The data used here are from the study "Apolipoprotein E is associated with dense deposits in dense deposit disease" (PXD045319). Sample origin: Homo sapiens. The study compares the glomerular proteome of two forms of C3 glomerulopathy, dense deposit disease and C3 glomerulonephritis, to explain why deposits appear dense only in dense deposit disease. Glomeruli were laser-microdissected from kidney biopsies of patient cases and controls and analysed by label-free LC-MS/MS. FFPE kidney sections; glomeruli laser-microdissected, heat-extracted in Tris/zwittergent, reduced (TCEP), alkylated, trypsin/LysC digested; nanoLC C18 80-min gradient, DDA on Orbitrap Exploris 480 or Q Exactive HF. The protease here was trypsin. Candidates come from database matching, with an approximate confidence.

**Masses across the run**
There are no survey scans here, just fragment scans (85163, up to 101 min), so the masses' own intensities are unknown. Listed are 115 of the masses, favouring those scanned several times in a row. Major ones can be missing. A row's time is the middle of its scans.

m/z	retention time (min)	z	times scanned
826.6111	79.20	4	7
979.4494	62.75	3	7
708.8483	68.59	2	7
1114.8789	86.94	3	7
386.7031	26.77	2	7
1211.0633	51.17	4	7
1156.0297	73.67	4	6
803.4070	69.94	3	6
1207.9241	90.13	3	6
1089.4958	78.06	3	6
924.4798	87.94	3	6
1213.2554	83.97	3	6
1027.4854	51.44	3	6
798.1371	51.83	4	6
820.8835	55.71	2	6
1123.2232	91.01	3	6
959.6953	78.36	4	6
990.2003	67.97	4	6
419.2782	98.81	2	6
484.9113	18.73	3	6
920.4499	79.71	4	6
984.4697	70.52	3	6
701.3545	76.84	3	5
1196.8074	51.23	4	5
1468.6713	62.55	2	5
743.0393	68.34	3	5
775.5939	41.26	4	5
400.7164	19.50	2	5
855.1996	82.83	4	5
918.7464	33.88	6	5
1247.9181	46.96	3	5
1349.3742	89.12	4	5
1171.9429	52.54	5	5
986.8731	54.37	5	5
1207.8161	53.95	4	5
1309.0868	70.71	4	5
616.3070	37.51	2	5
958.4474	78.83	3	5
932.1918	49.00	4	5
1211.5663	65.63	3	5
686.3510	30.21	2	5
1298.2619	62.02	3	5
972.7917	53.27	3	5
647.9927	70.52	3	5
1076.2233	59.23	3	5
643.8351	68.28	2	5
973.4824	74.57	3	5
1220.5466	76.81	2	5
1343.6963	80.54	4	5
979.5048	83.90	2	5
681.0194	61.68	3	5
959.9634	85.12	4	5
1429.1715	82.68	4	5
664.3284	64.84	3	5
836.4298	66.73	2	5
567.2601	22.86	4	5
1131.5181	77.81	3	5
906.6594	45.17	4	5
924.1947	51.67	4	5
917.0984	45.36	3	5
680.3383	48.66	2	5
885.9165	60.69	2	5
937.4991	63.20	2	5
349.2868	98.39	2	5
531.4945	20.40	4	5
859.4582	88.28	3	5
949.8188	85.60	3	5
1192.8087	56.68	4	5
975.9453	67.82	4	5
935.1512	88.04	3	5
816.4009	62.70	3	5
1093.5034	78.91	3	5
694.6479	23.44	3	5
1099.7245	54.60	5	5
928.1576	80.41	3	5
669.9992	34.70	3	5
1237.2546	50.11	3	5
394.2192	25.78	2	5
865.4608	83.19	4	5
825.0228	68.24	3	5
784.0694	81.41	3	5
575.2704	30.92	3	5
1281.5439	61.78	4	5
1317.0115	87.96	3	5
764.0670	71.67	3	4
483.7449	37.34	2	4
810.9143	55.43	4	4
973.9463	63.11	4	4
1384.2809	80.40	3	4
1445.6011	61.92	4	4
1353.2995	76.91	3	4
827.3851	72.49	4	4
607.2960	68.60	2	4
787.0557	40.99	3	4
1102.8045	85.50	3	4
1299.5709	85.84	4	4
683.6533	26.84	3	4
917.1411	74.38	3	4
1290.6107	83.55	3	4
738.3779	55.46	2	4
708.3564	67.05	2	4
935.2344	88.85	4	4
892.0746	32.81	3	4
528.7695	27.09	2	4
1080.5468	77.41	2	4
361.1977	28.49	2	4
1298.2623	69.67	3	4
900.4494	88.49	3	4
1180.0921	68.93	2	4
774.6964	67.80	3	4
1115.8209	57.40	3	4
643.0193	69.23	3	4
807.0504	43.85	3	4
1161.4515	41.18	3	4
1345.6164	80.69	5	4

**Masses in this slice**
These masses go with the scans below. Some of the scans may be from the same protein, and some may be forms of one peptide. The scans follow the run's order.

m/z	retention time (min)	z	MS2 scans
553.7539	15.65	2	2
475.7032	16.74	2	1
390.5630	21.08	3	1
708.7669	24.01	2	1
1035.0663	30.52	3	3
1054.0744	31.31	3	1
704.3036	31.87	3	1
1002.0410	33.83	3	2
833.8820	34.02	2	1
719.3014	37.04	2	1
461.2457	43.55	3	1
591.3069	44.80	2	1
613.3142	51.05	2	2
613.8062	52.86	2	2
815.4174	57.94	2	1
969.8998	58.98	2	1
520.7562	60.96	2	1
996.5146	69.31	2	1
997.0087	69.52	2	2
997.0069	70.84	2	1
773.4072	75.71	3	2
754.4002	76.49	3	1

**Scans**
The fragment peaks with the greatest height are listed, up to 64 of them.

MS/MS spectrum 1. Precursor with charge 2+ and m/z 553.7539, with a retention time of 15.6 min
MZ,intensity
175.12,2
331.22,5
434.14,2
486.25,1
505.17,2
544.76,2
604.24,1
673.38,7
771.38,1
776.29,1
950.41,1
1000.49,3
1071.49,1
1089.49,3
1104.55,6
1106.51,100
First choice: (cam)-C(cam)TDAVGDRR (confidence 70%)
Protein: Complement component C9 (C9, P02748), if the peptide is right
Fragment assignments: 175.12 -> y1, 331.22 -> y2, 434.14 -> b3, 486.25 -> y4-NH3, 505.17 -> b4, 544.76 -> precursor-H2O^2, 604.24 -> b5, 673.38 -> y6, 771.38 -> y7-NH3, 776.29 -> b7, 1106.51 -> precursor

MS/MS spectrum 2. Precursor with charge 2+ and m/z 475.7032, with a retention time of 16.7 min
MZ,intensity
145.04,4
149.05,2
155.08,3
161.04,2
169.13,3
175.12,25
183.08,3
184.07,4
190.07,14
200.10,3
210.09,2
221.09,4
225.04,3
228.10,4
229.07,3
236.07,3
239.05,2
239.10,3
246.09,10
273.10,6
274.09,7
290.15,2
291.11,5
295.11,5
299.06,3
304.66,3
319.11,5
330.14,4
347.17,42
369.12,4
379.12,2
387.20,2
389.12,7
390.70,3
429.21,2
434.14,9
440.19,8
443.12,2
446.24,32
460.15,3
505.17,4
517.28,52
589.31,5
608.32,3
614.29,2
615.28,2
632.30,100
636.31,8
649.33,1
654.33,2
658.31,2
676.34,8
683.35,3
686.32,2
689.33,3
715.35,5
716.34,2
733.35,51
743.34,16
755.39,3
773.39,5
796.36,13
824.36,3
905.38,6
First choice: (cam)-C(cam)TDAVGDR (confidence 75%)
Protein: Complement component C9 (C9, P02748), if the peptide is right
Fragment assignments: 175.12 -> y1, 190.07 -> a1, 290.15 -> y2, 291.11 -> a2, 319.11 -> b2, 330.14 -> y3-NH3, 347.17 -> y3, 429.21 -> y4-NH3, 434.14 -> b3, 446.24 -> y4, 505.17 -> b4, 517.28 -> y5, 614.29 -> y6-H2O, 615.28 -> y6-NH3, 632.30 -> y6, 715.35 -> y7-H2O, 733.35 -> y7

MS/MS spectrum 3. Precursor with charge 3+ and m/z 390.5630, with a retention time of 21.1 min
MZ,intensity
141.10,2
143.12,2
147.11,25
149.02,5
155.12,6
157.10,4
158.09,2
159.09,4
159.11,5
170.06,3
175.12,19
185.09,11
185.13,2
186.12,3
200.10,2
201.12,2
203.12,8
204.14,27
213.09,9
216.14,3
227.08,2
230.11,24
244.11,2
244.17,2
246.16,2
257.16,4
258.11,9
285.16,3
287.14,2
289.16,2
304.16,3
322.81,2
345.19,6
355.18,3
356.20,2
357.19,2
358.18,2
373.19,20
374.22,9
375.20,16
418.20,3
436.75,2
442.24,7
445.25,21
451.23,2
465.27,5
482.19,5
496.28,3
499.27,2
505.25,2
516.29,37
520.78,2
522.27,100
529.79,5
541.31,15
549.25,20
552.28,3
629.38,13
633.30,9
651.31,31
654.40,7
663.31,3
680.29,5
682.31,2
First choice: (cam)-KAQGVLAAQAR (confidence 55%); K(cam)AQGVLAAQAR (confidence 30%)
Protein: Laminin subunit beta-2 (LAMB2, P55268)
Fragment assignments under the best match: 158.09 -> y1-NH3, 175.12 -> y1, 186.12 -> b1, 246.16 -> y2, 257.16 -> b2, 285.16 -> internal QGV, 357.19 -> y3-NH3, 374.22 -> y3, 442.24 -> b4, 445.25 -> y4, 499.27 -> y5-NH3, 516.29 -> y5, 541.31 -> b5, 629.38 -> y6, 654.40 -> b6

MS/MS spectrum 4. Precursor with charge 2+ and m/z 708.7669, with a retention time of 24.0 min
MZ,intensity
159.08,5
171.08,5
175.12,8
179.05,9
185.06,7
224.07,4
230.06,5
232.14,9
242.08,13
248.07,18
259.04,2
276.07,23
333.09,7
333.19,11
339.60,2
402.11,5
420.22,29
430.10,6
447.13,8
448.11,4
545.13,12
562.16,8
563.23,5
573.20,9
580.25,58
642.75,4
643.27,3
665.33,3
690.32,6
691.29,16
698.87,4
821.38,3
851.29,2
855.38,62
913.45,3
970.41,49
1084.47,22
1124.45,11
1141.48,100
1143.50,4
First choice: DC(cam)GNDFQC(cam)STGR (confidence 99%)
Protein: Complement component C9 (C9, P02748)
Fragment assignments: 159.08 -> internal TG, 175.12 -> y1, 232.14 -> y2, 248.07 -> a2, 276.07 -> b2, 333.09 -> b3, 333.19 -> y3, 420.22 -> y4, 430.10 -> b4-NH3, 447.13 -> b4, 545.13 -> b5-NH3, 562.16 -> b5, 563.23 -> y5-NH3, 580.25 -> y5, 642.75 -> y11-NH3^2, 691.29 -> y6-NH3, 855.38 -> y7, 970.41 -> y8, 1124.45 -> y10-NH3, 1141.48 -> y10

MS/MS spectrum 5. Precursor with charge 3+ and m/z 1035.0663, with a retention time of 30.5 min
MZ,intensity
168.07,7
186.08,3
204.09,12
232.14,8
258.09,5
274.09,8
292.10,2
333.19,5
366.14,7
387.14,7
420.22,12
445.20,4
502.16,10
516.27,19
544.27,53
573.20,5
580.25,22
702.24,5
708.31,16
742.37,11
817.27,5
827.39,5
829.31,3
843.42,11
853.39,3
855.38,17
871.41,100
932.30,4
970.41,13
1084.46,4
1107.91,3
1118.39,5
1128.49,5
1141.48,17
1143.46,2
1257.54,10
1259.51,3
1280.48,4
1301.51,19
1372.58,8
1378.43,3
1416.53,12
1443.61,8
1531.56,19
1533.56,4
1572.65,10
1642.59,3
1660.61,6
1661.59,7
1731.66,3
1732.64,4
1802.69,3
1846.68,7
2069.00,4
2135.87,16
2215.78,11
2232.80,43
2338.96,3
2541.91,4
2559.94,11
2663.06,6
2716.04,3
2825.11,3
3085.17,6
Relative to scan 4, this peptide measures about 1686.66 Da heavier. Recurring here: scan 4's y2, y3, y4, y5, y7, y8 and y10.
First choice: RQC(cam)VPTEPC(cam)EDAEDDC(cam)GNDFQC(cam)STGR (confidence 99%)
Protein: Complement component C9 (C9, P02748)
Fragment assignments: 232.14 -> y2, 258.09 -> internal PC(cam), 333.19 -> y3, 387.14 -> internal EPC(cam), 420.22 -> y4, 445.20 -> b3, 502.16 -> internal PC(cam)ED, 516.27 -> a4, 544.27 -> b4, 573.20 -> internal PC(cam)EDA, 580.25 -> y5, 702.24 -> internal PC(cam)EDAE, 708.31 -> y6, 742.37 -> b6, 843.42 -> a7, 855.38 -> y7, 871.41 -> b7, 970.41 -> y8, 1084.46 -> y9, 1107.91 -> y19-H2O^2, 1128.49 -> b9, 1141.48 -> y10, 1257.54 -> b10, 1280.48 -> y22^2, 1301.51 -> y11, 1372.58 -> b11, 1416.53 -> y12, 1443.61 -> b12, 1531.56 -> y13, 1572.65 -> b13, 1642.59 -> y14-H2O, 1660.61 -> y14, 1802.69 -> b15, 1846.68 -> y16, 2215.78 -> y19-NH3, 2232.80 -> y19, 2541.91 -> y22-H2O, 2559.94 -> y22

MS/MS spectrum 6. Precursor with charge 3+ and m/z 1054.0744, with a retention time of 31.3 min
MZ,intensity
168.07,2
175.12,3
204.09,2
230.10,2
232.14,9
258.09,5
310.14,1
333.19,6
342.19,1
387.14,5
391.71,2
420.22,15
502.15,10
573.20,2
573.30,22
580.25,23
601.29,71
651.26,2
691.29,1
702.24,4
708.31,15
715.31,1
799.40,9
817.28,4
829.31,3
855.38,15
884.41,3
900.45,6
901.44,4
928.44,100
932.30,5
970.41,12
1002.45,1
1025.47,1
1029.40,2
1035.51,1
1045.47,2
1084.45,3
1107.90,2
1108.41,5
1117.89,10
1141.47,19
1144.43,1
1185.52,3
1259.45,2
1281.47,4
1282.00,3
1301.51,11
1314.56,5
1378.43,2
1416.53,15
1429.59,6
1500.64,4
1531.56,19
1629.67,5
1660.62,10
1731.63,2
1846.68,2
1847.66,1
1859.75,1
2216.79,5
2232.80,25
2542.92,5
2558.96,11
Compared with scan 5, this peptide measures about 57.02 Da heavier. Recurring here: scan 5's y9, y10, y11, y12, y13, y14, y16 and y19. Moved by the same mass: scan 5's b4 to 601.29, b6 to 799.40, b7 to 928.44, b9 to 1185.52, b10 to 1314.56.
First choice: (cam)-RQC(cam)VPTEPC(cam)EDAEDDC(cam)GNDFQC(cam)STGR (confidence 70%)
Protein: Complement component C9 (C9, P02748), if the peptide is right
Fragment assignments: 175.12 -> y1, 230.10 -> internal PC(cam)-CO, 232.14 -> y2, 258.09 -> internal PC(cam), 333.19 -> y3, 342.19 -> b2, 387.14 -> internal EPC(cam), 420.22 -> y4, 573.20 -> internal PC(cam)EDA, 573.30 -> a4, 580.25 -> y5, 601.29 -> b4, 651.26 -> y11^2, 691.29 -> y6-NH3, 702.24 -> internal PC(cam)EDAE, 708.31 -> y6, 715.31 -> b11^2, 799.40 -> b6, 855.38 -> y7, 900.45 -> a7, 928.44 -> b7, 970.41 -> y8, 1084.45 -> y9, 1107.90 -> y19-H2O^2, 1141.47 -> y10, 1144.43 -> b19-H2O^2, 1185.52 -> b9, 1282.00 -> b21-H2O^2, 1301.51 -> y11, 1314.56 -> b10, 1416.53 -> y12, 1429.59 -> b11, 1500.64 -> b12, 1531.56 -> y13, 1629.67 -> b13, 1660.62 -> y14, 1731.63 -> y15, 1846.68 -> y16, 2232.80 -> y19, 2542.92 -> y22-NH3

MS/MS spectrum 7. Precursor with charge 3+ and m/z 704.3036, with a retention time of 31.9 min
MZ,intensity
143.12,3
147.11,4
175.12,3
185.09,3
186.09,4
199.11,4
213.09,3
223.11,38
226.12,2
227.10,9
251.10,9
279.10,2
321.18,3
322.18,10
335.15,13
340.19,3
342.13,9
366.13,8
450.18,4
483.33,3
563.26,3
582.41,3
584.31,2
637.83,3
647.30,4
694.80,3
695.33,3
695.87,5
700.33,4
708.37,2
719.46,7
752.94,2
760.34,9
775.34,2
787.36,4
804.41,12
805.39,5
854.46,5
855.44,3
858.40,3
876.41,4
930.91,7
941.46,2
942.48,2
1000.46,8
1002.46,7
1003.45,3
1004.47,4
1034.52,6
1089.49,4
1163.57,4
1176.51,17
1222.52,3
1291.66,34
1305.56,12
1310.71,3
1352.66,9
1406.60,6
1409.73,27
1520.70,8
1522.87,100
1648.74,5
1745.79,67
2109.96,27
First choice: SYDPELTESSGSASHIDC(cam)R (confidence 99%)
Protein: Complement component C9 (C9, P02748)
Fragment assignments: 175.12 -> y1, 223.11 -> a2, 251.10 -> b2, 322.18 -> internal PEL-H2O, 335.15 -> y2, 340.19 -> internal PEL, 342.13 -> internal DPE, 366.13 -> b3, 450.18 -> y3, 563.26 -> y4, 694.80 -> y13-H2O^2, 700.33 -> y5, 760.34 -> y14^2, 787.36 -> y6, 858.40 -> y7, 930.91 -> y17^2, 1002.46 -> y9, 1003.45 -> y18-H2O^2, 1089.49 -> y10, 1176.51 -> y11, 1305.56 -> y12, 1406.60 -> y13, 1648.74 -> y15, 1745.79 -> y16

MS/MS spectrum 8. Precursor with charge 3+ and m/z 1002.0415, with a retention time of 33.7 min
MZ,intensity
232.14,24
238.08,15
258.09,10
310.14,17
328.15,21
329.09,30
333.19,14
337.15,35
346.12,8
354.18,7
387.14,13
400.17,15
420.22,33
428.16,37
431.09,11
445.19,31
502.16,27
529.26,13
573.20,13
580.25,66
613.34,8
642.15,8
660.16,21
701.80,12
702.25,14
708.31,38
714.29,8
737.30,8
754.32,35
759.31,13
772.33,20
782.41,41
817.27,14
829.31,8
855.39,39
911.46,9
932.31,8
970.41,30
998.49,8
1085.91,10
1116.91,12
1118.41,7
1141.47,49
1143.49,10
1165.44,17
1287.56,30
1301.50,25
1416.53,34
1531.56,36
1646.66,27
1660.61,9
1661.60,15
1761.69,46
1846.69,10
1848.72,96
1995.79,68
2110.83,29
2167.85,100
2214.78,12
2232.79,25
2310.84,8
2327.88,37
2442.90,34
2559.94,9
Against scan 5, this peptide measures about 99.07 Da lighter. Shared peaks include scan 5's y8, y10, y11, y12, y13, y14, y19 and y22. Moved by the same mass: scan 5's b3 to 346.12 (b2 here), b4 to 445.19 (b3 here), b7 to 772.33 (b6 here).
First choice: (cam)-QC(cam)VPTEPC(cam)EDAEDDC(cam)GNDFQC(cam)STGR (confidence 75%)
Protein: Complement component C9 (C9, P02748), if the peptide is right
Fragment assignments: 232.14 -> y2, 258.09 -> internal PC(cam), 310.14 -> internal PTE-H2O, 328.15 -> internal PTE, 329.09 -> b2-NH3, 333.19 -> y3, 346.12 -> b2, 387.14 -> internal EPC(cam), 420.22 -> y4, 428.16 -> b3-NH3, 445.19 -> b3, 502.16 -> internal PC(cam)ED, 573.20 -> internal PC(cam)EDA, 580.25 -> y5, 702.25 -> internal PC(cam)EDAE, 708.31 -> y6, 714.29 -> internal PTEPC(cam)E, 754.32 -> b6-H2O, 772.33 -> b6, 855.39 -> y7, 970.41 -> y8, 1116.91 -> y19^2, 1141.47 -> y10, 1301.50 -> y11, 1416.53 -> y12, 1531.56 -> y13, 1660.61 -> y14, 2214.78 -> y19-H2O, 2232.79 -> y19, 2559.94 -> y22

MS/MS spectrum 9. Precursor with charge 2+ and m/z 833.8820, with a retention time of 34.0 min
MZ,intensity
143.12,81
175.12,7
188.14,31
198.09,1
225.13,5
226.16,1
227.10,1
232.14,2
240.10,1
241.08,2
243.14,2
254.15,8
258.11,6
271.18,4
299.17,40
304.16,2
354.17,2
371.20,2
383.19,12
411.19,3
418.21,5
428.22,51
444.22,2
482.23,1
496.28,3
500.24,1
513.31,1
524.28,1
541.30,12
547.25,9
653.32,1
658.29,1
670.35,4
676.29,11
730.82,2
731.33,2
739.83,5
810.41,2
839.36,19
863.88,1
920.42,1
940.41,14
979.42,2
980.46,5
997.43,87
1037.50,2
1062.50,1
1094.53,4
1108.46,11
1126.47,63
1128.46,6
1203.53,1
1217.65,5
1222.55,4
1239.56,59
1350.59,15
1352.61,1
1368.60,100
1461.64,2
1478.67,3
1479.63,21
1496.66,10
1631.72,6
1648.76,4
First choice: (cam)-LQELEGTYEENER (confidence 80%)
Protein: Laminin subunit beta-2 (LAMB2, P55268), if the peptide is right
Fragment assignments: 143.12 -> a1, 175.12 -> y1, 225.13 -> internal EL-H2O, 240.10 -> internal QE-H2O, 243.14 -> internal EL, 258.11 -> internal QE, 271.18 -> a2, 299.17 -> b2, 304.16 -> y2, 371.20 -> internal QEL, 411.19 -> b3-NH3, 418.21 -> y3, 428.22 -> b3, 500.24 -> internal QELE, 513.31 -> a4, 524.28 -> b4-NH3, 541.30 -> b4, 547.25 -> y4, 653.32 -> b5-NH3, 670.35 -> b5, 676.29 -> y5, 739.83 -> y12-H2O^2, 810.41 -> b7-H2O, 839.36 -> y6, 940.41 -> y7, 979.42 -> y8-H2O, 997.43 -> y8, 1108.46 -> y9-H2O, 1126.47 -> y9, 1239.56 -> y10, 1350.59 -> y11-H2O, 1368.60 -> y11, 1479.63 -> y12-NH3, 1496.66 -> y12

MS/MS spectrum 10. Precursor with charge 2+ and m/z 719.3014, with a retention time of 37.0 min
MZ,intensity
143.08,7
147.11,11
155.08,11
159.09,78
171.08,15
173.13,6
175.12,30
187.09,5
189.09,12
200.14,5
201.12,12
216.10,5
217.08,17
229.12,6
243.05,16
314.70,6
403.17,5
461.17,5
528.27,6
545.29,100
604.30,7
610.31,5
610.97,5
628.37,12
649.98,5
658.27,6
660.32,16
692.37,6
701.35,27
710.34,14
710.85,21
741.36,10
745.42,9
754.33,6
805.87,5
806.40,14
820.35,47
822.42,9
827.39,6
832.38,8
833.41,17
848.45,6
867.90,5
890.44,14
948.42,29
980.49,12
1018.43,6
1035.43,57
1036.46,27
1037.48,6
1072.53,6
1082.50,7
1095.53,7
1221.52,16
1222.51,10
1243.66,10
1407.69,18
First choice: SEWSQC(cam)DPC(cam)LR (confidence 99%)
Protein: Complement component C9 (C9, P02748)
Fragment assignments: 159.09 -> W immonium, 175.12 -> y1, 189.09 -> a2, 216.10 -> internal SQ, 217.08 -> b2, 403.17 -> b3, 528.27 -> y4-NH3, 545.29 -> y4, 660.32 -> y5, 820.35 -> y6, 948.42 -> y7, 1035.43 -> y8, 1221.52 -> y9

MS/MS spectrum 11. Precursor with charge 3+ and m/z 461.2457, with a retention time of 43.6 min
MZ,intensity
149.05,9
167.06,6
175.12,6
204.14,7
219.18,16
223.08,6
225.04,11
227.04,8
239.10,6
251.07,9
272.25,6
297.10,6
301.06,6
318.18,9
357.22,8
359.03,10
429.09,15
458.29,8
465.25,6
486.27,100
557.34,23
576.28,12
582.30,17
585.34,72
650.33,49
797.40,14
First choice: RSIEVFGQFNGK (confidence 99%)
Protein: Complement component C9 (C9, P02748)
Fragment assignments: 204.14 -> y2, 318.18 -> y3, 357.22 -> b3, 465.25 -> y4, 486.27 -> b4, 557.34 -> a5, 576.28 -> y5-NH3, 585.34 -> b5, 650.33 -> y6, 797.40 -> y7

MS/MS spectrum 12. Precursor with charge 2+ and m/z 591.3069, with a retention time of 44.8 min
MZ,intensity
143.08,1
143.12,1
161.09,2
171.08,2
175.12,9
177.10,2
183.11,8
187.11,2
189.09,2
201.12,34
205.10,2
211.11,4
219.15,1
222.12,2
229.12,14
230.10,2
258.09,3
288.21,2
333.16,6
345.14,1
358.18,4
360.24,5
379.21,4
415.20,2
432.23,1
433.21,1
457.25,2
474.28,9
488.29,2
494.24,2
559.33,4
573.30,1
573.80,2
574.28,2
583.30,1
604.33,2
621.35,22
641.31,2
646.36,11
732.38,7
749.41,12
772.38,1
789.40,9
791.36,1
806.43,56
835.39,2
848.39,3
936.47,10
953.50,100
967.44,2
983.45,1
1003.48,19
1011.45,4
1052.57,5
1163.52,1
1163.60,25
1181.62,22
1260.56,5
First choice: EVFGQFNGKR (confidence 99%)
Protein: Complement component C9 (C9, P02748)
Fragment assignments: 175.12 -> y1, 177.10 -> internal FG-CO, 201.12 -> a2, 205.10 -> internal FG, 211.11 -> b2-H2O, 229.12 -> b2, 333.16 -> internal FGQ, 358.18 -> b3-H2O, 360.24 -> y3, 415.20 -> b4-H2O, 432.23 -> internal VFGQ, 433.21 -> b4, 457.25 -> y4-NH3, 474.28 -> y4, 604.33 -> y5-NH3, 621.35 -> y5, 732.38 -> y6-NH3, 749.41 -> y6, 789.40 -> y7-NH3, 806.43 -> y7, 936.47 -> y8-NH3, 953.50 -> y8, 1052.57 -> y9, 1181.62 -> precursor

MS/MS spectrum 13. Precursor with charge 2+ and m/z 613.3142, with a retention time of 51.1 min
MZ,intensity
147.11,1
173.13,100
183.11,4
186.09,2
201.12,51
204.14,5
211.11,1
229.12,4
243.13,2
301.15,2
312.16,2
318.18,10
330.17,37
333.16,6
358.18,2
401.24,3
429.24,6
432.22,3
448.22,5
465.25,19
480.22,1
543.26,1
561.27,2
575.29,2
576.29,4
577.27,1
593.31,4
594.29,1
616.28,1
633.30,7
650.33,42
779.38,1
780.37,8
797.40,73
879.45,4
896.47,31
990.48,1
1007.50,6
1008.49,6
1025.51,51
Compared with scan 11, the neutral mass is about 156.10 Da lighter. Shared peaks include scan 11's y2, y3, y4, y6 and y7. Shifted by that mass: that scan's b3 to 201.12 (b2 here), b4 to 330.17 (b3 here), b5 to 429.24 (b4 here).
First choice: SIEVFGQFNGK (confidence 99%)
Protein: Complement component C9 (C9, P02748)
Fragment assignments: 147.11 -> y1, 173.13 -> a2, 183.11 -> b2-H2O, 186.09 -> internal GQ, 201.12 -> b2, 204.14 -> y2, 211.11 -> internal EV-H2O, 229.12 -> internal EV, 243.13 -> internal IE, 301.15 -> y3-NH3, 312.16 -> b3-H2O, 318.18 -> y3, 330.17 -> b3, 333.16 -> internal FGQ, 401.24 -> a4, 429.24 -> b4, 432.22 -> internal VFGQ, 448.22 -> y4-NH3, 465.25 -> y4, 480.22 -> internal FGQF, 576.29 -> y5-NH3, 593.31 -> y5, 633.30 -> y6-NH3, 650.33 -> y6, 780.37 -> y7-NH3, 797.40 -> y7, 879.45 -> y8-NH3, 896.47 -> y8, 1007.50 -> y9-H2O, 1008.49 -> y9-NH3, 1025.51 -> y9

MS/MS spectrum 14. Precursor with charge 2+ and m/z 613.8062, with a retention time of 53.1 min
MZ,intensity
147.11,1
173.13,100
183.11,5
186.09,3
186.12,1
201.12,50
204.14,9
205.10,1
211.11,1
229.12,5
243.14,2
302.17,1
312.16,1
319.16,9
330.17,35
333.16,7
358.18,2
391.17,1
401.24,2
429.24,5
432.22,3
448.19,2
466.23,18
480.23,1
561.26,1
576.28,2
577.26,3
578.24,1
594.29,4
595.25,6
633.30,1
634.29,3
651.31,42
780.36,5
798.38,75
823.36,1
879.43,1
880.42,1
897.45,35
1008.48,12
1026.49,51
Against scan 13, this peptide measures about 0.98 Da heavier. Recurring here: scan 13's b2, b3, b4, y1 and y2. Shifted by that mass: that scan's y3 to 319.16, y4 to 466.23, y5 to 594.29, y6 to 651.31, y7 to 798.38.
First choice: SIEVFGQFN(deam)GK (confidence 99%)
Protein: Complement component C9 (C9, P02748)
Fragment assignments: 147.11 -> y1, 173.13 -> a2, 183.11 -> b2-H2O, 186.09 -> internal GQ, 186.12 -> y2-H2O, 201.12 -> b2, 204.14 -> y2, 205.10 -> internal FG, 211.11 -> internal EV-H2O, 229.12 -> internal EV, 243.14 -> internal IE, 302.17 -> a3, 312.16 -> b3-H2O, 319.16 -> y3, 330.17 -> b3, 333.16 -> internal FGQ, 401.24 -> a4, 429.24 -> b4, 432.22 -> internal VFGQ, 466.23 -> y4, 480.23 -> internal FGQF, 577.26 -> y5-NH3, 594.29 -> y5, 634.29 -> y6-NH3, 651.31 -> y6, 798.38 -> y7, 880.42 -> y8-NH3, 897.45 -> y8, 1008.48 -> y9-H2O, 1026.49 -> y9

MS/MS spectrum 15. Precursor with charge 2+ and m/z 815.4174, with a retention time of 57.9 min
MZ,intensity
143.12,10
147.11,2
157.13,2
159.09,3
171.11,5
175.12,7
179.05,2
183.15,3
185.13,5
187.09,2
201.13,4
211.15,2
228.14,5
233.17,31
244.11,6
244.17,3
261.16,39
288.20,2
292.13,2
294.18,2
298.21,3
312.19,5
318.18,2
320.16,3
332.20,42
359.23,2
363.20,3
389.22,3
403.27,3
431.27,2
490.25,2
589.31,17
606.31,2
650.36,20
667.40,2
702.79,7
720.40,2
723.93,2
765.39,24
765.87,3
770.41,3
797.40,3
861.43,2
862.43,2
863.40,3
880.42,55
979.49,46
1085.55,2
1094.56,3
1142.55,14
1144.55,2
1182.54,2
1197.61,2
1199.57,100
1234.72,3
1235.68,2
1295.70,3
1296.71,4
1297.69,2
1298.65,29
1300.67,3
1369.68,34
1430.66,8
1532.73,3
First choice: FIAVGYVDDTQFVR (confidence 99%)
Protein: HLA class I histocompatibility antigen, A alpha chain (HLA-A, P04439)
Fragment assignments: 143.12 -> internal AV-CO, 157.13 -> internal IA-CO, 171.11 -> internal AV, 175.12 -> y1, 185.13 -> internal IA, 228.14 -> internal AVG, 233.17 -> a2, 261.16 -> b2, 320.16 -> internal VGY, 332.20 -> b3, 403.27 -> a4, 431.27 -> b4, 650.36 -> y5, 765.39 -> y6, 863.40 -> y7-NH3, 880.42 -> y7, 979.49 -> y8, 1142.55 -> y9, 1182.54 -> y10-NH3, 1199.57 -> y10, 1298.65 -> y11, 1369.68 -> y12

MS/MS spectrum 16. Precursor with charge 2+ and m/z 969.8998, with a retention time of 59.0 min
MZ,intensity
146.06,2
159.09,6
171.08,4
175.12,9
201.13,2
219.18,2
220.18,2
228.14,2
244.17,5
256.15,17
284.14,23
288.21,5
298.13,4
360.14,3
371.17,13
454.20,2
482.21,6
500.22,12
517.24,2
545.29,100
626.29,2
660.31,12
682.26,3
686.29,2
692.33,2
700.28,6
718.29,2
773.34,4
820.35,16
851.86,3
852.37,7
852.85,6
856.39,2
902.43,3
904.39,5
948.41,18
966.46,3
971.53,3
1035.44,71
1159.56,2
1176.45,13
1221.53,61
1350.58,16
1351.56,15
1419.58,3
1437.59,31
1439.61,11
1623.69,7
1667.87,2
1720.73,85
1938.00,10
Relative to scan 10, the neutral mass is about 501.20 Da heavier. The peaks in common include scan 10's y1, y4, y5, y6, y7, y8 and y9. Moved by the same mass: that scan's b2 to 718.29 (b6 here).
First choice: MSPWSEWSQC(cam)DPC(cam)LR (confidence 99%)
Protein: Complement component C9 (C9, P02748)
Fragment assignments: 159.09 -> W immonium, 175.12 -> y1, 256.15 -> internal PW-CO, 284.14 -> internal PW, 288.21 -> y2, 298.13 -> b3-H2O, 371.17 -> internal SPW, 500.22 -> internal PWSE, 545.29 -> y4, 660.31 -> y5, 700.28 -> b6-H2O, 718.29 -> b6, 773.34 -> internal PWSEWS, 820.35 -> y6, 851.86 -> y13-H2O^2, 852.37 -> y13-NH3^2, 904.39 -> y14^2, 948.41 -> y7, 1035.44 -> y8, 1221.53 -> y9, 1350.58 -> y10, 1419.58 -> y11-H2O, 1437.59 -> y11, 1623.69 -> y12, 1720.73 -> y13

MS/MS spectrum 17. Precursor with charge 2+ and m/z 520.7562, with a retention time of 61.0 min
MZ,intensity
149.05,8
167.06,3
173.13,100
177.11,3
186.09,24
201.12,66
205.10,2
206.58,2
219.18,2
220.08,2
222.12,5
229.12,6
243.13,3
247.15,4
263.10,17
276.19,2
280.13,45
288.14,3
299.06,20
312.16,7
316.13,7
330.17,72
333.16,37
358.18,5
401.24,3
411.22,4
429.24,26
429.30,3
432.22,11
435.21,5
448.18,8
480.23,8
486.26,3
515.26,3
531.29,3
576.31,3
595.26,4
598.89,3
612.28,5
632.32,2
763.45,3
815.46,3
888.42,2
Against scan 13, this peptide measures about 185.12 Da lighter. The peaks in common include scan 13's b2, b3 and b4. Shifted by that mass: scan 13's y4 to 280.13 (y2 here), y7 to 612.28 (y5 here).
First choice: SIEVFGQFN (confidence 98%)
Protein: Complement component C9 (C9, P02748)
Fragment assignments: 173.13 -> a2, 186.09 -> internal GQ, 201.12 -> b2, 205.10 -> internal FG, 229.12 -> internal EV, 243.13 -> internal IE, 247.15 -> internal VF, 263.10 -> y2-NH3, 280.13 -> y2, 312.16 -> b3-H2O, 330.17 -> b3, 333.16 -> internal FGQ, 401.24 -> a4, 411.22 -> b4-H2O, 429.24 -> b4, 448.18 -> y4-NH3, 480.23 -> internal FGQF, 576.31 -> b5, 595.26 -> y5-NH3, 612.28 -> y5

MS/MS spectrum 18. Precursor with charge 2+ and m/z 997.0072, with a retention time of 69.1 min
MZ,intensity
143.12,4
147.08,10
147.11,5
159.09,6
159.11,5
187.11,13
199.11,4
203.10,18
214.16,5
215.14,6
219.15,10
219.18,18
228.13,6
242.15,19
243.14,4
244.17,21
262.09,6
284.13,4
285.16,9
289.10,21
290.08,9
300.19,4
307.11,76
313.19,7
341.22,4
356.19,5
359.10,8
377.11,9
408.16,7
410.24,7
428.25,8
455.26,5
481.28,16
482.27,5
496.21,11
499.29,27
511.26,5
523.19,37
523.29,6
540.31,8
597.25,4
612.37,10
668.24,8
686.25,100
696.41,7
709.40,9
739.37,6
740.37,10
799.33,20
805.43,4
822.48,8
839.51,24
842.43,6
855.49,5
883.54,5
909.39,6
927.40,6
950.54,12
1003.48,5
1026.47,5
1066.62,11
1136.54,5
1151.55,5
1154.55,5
First choice: SVLQAINLQVQIYN(deam)TC(cam)Q (confidence 98%)
Protein: Laminin subunit beta-2 (LAMB2, P55268)
Fragment assignments: 147.08 -> y1, 159.11 -> a2, 187.11 -> b2, 214.16 -> internal LQ-CO, 228.13 -> internal IN, 242.15 -> internal LQ, 262.09 -> internal TC(cam), 289.10 -> y2-H2O, 290.08 -> y2-NH3, 300.19 -> b3, 307.11 -> y2, 313.19 -> internal LQA, 341.22 -> internal VLQ, 356.19 -> internal NLQ, 377.11 -> internal N(deam)TC(cam), 408.16 -> y3, 410.24 -> b4-H2O, 428.25 -> b4, 455.26 -> internal NLQV, 481.28 -> b5-H2O, 482.27 -> b5-NH3, 499.29 -> b5, 523.19 -> y4, 612.37 -> b6, 668.24 -> y5-H2O, 686.25 -> y5, 709.40 -> b7-NH3, 799.33 -> y6, 822.48 -> b8-NH3, 839.51 -> b8, 909.39 -> y7-H2O, 927.40 -> y7, 950.54 -> b9-NH3, 1026.47 -> y8, 1066.62 -> b10

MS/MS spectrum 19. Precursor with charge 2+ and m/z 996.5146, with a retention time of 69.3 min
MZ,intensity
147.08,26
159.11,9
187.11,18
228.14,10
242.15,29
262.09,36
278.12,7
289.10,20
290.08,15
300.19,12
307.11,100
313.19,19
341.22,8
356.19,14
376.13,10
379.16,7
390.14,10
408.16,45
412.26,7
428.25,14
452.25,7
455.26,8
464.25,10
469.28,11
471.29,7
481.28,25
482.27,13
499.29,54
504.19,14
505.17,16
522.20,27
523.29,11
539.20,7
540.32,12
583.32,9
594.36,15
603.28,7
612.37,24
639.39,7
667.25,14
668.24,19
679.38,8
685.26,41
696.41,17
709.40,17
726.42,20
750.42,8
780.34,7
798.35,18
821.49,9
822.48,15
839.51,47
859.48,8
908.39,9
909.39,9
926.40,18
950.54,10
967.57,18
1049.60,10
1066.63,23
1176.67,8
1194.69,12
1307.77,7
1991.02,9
Relative to scan 18, the neutral mass is about 0.99 Da lighter. Shared peaks include scan 18's b4, b5, b6, b8, b10, y1, y2 and y3. Moved by the same mass: scan 18's y4 to 522.20, y5 to 685.26, y6 to 798.35, y7 to 926.40.
First choice: SVLQAINLQVQIYNTC(cam)Q (confidence 99%)
Protein: Laminin subunit beta-2 (LAMB2, P55268)
Fragment assignments: 147.08 -> y1, 159.11 -> a2, 187.11 -> b2, 228.14 -> internal IN, 242.15 -> internal LQ, 262.09 -> internal TC(cam), 278.12 -> internal YN, 289.10 -> y2-H2O, 290.08 -> y2-NH3, 300.19 -> b3, 307.11 -> y2, 313.19 -> internal LQA, 341.22 -> internal VLQ, 356.19 -> internal NLQ, 376.13 -> internal NTC(cam), 379.16 -> internal YNT, 390.14 -> y3-H2O, 408.16 -> y3, 412.26 -> internal VLQA, 428.25 -> b4, 455.26 -> internal NLQV, 469.28 -> internal INLQ, 471.29 -> a5, 481.28 -> b5-H2O, 482.27 -> b5-NH3, 499.29 -> b5, 504.19 -> y4-H2O, 505.17 -> y4-NH3, 522.20 -> y4, 539.20 -> internal YNTC(cam), 594.36 -> b6-H2O, 612.37 -> b6, 667.25 -> y5-H2O, 668.24 -> y5-NH3, 685.26 -> y5, 709.40 -> b7-NH3, 726.42 -> b7, 780.34 -> y6-H2O, 798.35 -> y6, 821.49 -> b8-H2O, 822.48 -> b8-NH3, 839.51 -> b8, 908.39 -> y7-H2O, 909.39 -> y7-NH3, 926.40 -> y7, 950.54 -> b9-NH3, 967.57 -> b9, 1049.60 -> b10-NH3, 1066.63 -> b10, 1176.67 -> b11-H2O, 1194.69 -> b11, 1307.77 -> b12

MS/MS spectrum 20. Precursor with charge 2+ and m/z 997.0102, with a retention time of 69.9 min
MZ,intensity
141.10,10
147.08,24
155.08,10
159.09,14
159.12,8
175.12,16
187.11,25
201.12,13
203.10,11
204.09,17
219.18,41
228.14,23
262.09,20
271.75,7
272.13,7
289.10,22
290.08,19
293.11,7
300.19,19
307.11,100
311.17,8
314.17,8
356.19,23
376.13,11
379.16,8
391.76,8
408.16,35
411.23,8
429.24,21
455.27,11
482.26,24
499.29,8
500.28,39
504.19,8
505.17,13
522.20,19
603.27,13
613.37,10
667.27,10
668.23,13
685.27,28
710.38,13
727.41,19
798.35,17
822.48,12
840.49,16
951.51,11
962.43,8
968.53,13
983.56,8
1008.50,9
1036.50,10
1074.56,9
The same precursor as scan 18. A modification may sit on another residue here, which would move the fragments between the two sites. The peaks in common include that scan's b2, b3, y1, y2 and y3.
First choice: SVLQ(deam)AINLQVQIYNTC(cam)Q (confidence 98%)
Protein: Laminin subunit beta-2 (LAMB2, P55268)
Fragment assignments: 147.08 -> y1, 159.12 -> a2, 187.11 -> b2, 228.14 -> internal IN, 262.09 -> internal TC(cam), 289.10 -> y2-H2O, 290.08 -> y2-NH3, 300.19 -> b3, 307.11 -> y2, 314.17 -> internal LQ(deam)A, 356.19 -> internal NLQ, 376.13 -> internal NTC(cam), 408.16 -> y3, 411.23 -> b4-H2O, 429.24 -> b4, 455.27 -> internal NLQV, 482.26 -> b5-H2O, 500.28 -> b5, 504.19 -> y4-H2O, 505.17 -> y4-NH3, 522.20 -> y4, 613.37 -> b6, 667.27 -> y5-H2O, 668.23 -> y5-NH3, 685.27 -> y5, 710.38 -> b7-NH3, 727.41 -> b7, 798.35 -> y6, 822.48 -> b8-H2O, 840.49 -> b8, 951.51 -> b9-NH3

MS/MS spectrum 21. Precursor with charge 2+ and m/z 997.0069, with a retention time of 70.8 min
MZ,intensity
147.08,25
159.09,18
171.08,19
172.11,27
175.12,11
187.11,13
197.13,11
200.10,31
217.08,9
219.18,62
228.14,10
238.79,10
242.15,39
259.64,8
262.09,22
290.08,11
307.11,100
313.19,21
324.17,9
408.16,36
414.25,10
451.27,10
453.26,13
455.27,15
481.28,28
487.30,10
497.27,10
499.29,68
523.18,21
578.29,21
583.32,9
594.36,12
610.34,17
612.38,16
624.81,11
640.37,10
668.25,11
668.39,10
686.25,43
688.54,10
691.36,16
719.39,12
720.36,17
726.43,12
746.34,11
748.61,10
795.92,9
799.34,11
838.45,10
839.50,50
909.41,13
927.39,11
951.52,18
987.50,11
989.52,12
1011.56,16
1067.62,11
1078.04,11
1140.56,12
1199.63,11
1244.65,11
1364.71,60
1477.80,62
The same precursor as scan 18, but 2 min later. The peaks in common include that scan's b6, b8, y1, y2, y3, y4, y5 and y7.
First choice: SVLQAINLQVQIYN(deam)TC(cam)Q (confidence 99%)
Protein: Laminin subunit beta-2 (LAMB2, P55268)
Fragment assignments: 147.08 -> y1, 187.11 -> b2, 290.08 -> y2-NH3, 307.11 -> y2, 313.19 -> internal LQA, 408.16 -> y3, 455.27 -> internal NLQV, 481.28 -> b5-H2O, 499.29 -> b5, 523.18 -> y4, 594.36 -> b6-H2O, 612.38 -> b6, 686.25 -> y5, 839.50 -> b8, 927.39 -> y7

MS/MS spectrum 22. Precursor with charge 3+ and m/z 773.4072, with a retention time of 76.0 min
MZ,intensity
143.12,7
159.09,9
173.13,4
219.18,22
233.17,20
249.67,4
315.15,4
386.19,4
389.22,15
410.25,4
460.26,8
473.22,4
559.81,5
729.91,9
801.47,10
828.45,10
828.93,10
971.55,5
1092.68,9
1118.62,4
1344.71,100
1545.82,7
First choice: FIQAWQSLPEFGITH(cam)FIAR (confidence 35%)
Protein: Fermitin family homolog 2 (FERMT2, Q96AC1), if the peptide is right
Fragment assignments: 159.09 -> W immonium, 233.17 -> a2, 386.19 -> internal QAW, 389.22 -> b3, 460.26 -> b4, 559.81 -> y9^2, 828.45 -> y14-NH3^2, 971.55 -> y8, 1118.62 -> y9, 1344.71 -> y11

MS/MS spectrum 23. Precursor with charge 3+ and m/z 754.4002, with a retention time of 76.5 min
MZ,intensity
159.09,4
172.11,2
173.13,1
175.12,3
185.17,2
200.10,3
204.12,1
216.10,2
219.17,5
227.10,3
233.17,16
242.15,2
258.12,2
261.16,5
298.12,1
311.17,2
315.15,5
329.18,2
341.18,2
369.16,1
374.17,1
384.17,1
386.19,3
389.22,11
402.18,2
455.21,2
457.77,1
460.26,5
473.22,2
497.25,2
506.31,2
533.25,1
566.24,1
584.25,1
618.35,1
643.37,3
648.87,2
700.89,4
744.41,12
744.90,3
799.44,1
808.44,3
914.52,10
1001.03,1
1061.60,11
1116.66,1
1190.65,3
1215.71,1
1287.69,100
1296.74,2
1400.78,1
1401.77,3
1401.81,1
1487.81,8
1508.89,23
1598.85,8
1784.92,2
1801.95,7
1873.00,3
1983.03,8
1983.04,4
First choice: FIQAWQSLPEFGITHFIAR (confidence 99%)
Protein: Fermitin family homolog 2 (FERMT2, Q96AC1)
Fragment assignments: 159.09 -> W immonium, 172.11 -> internal QA-CO, 175.12 -> y1, 200.10 -> internal QA, 216.10 -> internal QS, 227.10 -> internal PE, 233.17 -> a2, 242.15 -> internal IQ, 258.12 -> internal AW, 261.16 -> b2, 311.17 -> internal QSL-H2O, 315.15 -> internal WQ, 329.18 -> internal QSL, 374.17 -> internal PEF, 384.17 -> internal WQS-H2O, 386.19 -> internal QAW, 389.22 -> b3, 402.18 -> internal WQS, 457.77 -> y8^2, 460.26 -> b4, 473.22 -> internal AWQS, 506.31 -> y4, 643.37 -> y5, 700.89 -> y12^2, 744.41 -> y6, 799.44 -> y14-H2O^2, 808.44 -> y14^2, 914.52 -> y8, 1001.03 -> y17^2, 1061.60 -> y9, 1190.65 -> y10, 1287.69 -> y11, 1400.78 -> y12, 1487.81 -> y13, 1598.85 -> y14-NH3, 1784.92 -> y15-NH3, 1801.95 -> y15, 1873.00 -> y16, 1983.03 -> y17-H2O

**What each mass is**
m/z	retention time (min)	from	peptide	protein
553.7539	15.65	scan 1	(cam)-C(cam)TDAVGDRR (uncertain)	C9, if the peptide is right
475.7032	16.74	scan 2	(cam)-C(cam)TDAVGDR (uncertain)	C9, if the peptide is right
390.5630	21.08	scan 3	(cam)-KAQGVLAAQAR (site uncertain)	LAMB2
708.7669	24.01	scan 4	DC(cam)GNDFQC(cam)STGR	C9
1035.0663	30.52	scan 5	RQC(cam)VPTEPC(cam)EDAEDDC(cam)GNDFQC(cam)STGR	C9
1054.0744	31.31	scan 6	(cam)-RQC(cam)VPTEPC(cam)EDAEDDC(cam)GNDFQC(cam)STGR (uncertain)	C9, if the peptide is right
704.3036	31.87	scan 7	SYDPELTESSGSASHIDC(cam)R	C9
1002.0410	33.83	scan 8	(cam)-QC(cam)VPTEPC(cam)EDAEDDC(cam)GNDFQC(cam)STGR (uncertain)	C9, if the peptide is right
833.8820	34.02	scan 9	(cam)-LQELEGTYEENER (uncertain)	LAMB2, if the peptide is right
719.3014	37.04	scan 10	SEWSQC(cam)DPC(cam)LR	C9
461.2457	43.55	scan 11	RSIEVFGQFNGK	C9
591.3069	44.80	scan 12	EVFGQFNGKR	C9
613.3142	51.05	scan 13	SIEVFGQFNGK	C9
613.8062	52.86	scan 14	SIEVFGQFN(deam)GK	C9
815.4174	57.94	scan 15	FIAVGYVDDTQFVR	HLA-A
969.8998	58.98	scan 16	MSPWSEWSQC(cam)DPC(cam)LR	C9
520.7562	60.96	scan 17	SIEVFGQFN	C9
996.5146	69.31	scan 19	SVLQAINLQVQIYNTC(cam)Q	LAMB2
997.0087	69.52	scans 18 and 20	SVLQ(deam)AINLQVQIYNTC(cam)Q	LAMB2
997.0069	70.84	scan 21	SVLQAINLQVQIYN(deam)TC(cam)Q	LAMB2
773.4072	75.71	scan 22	FIQAWQSLPEFGITH(cam)FIAR (only a guess)	FERMT2, if the peptide is right
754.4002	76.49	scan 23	FIQAWQSLPEFGITHFIAR	FERMT2

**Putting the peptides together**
- Scans 3, 18, 19, 20 and 21: 2 peptides of Laminin subunit beta-2 (LAMB2, P55268). These scans cover residues 1720-1730 and 1782-1798 of its 1798 residues. Scan 9 may belong here too.
- Scans 4, 5, 7, 10, 11, 12, 13, 14, 16 and 17: 9 peptides of Complement component C9 (C9, P02748). These scans cover residues 26-59, 65-77 and 86-111 of its 559 residues. Scans 1, 2, 6 and 8 may belong here too.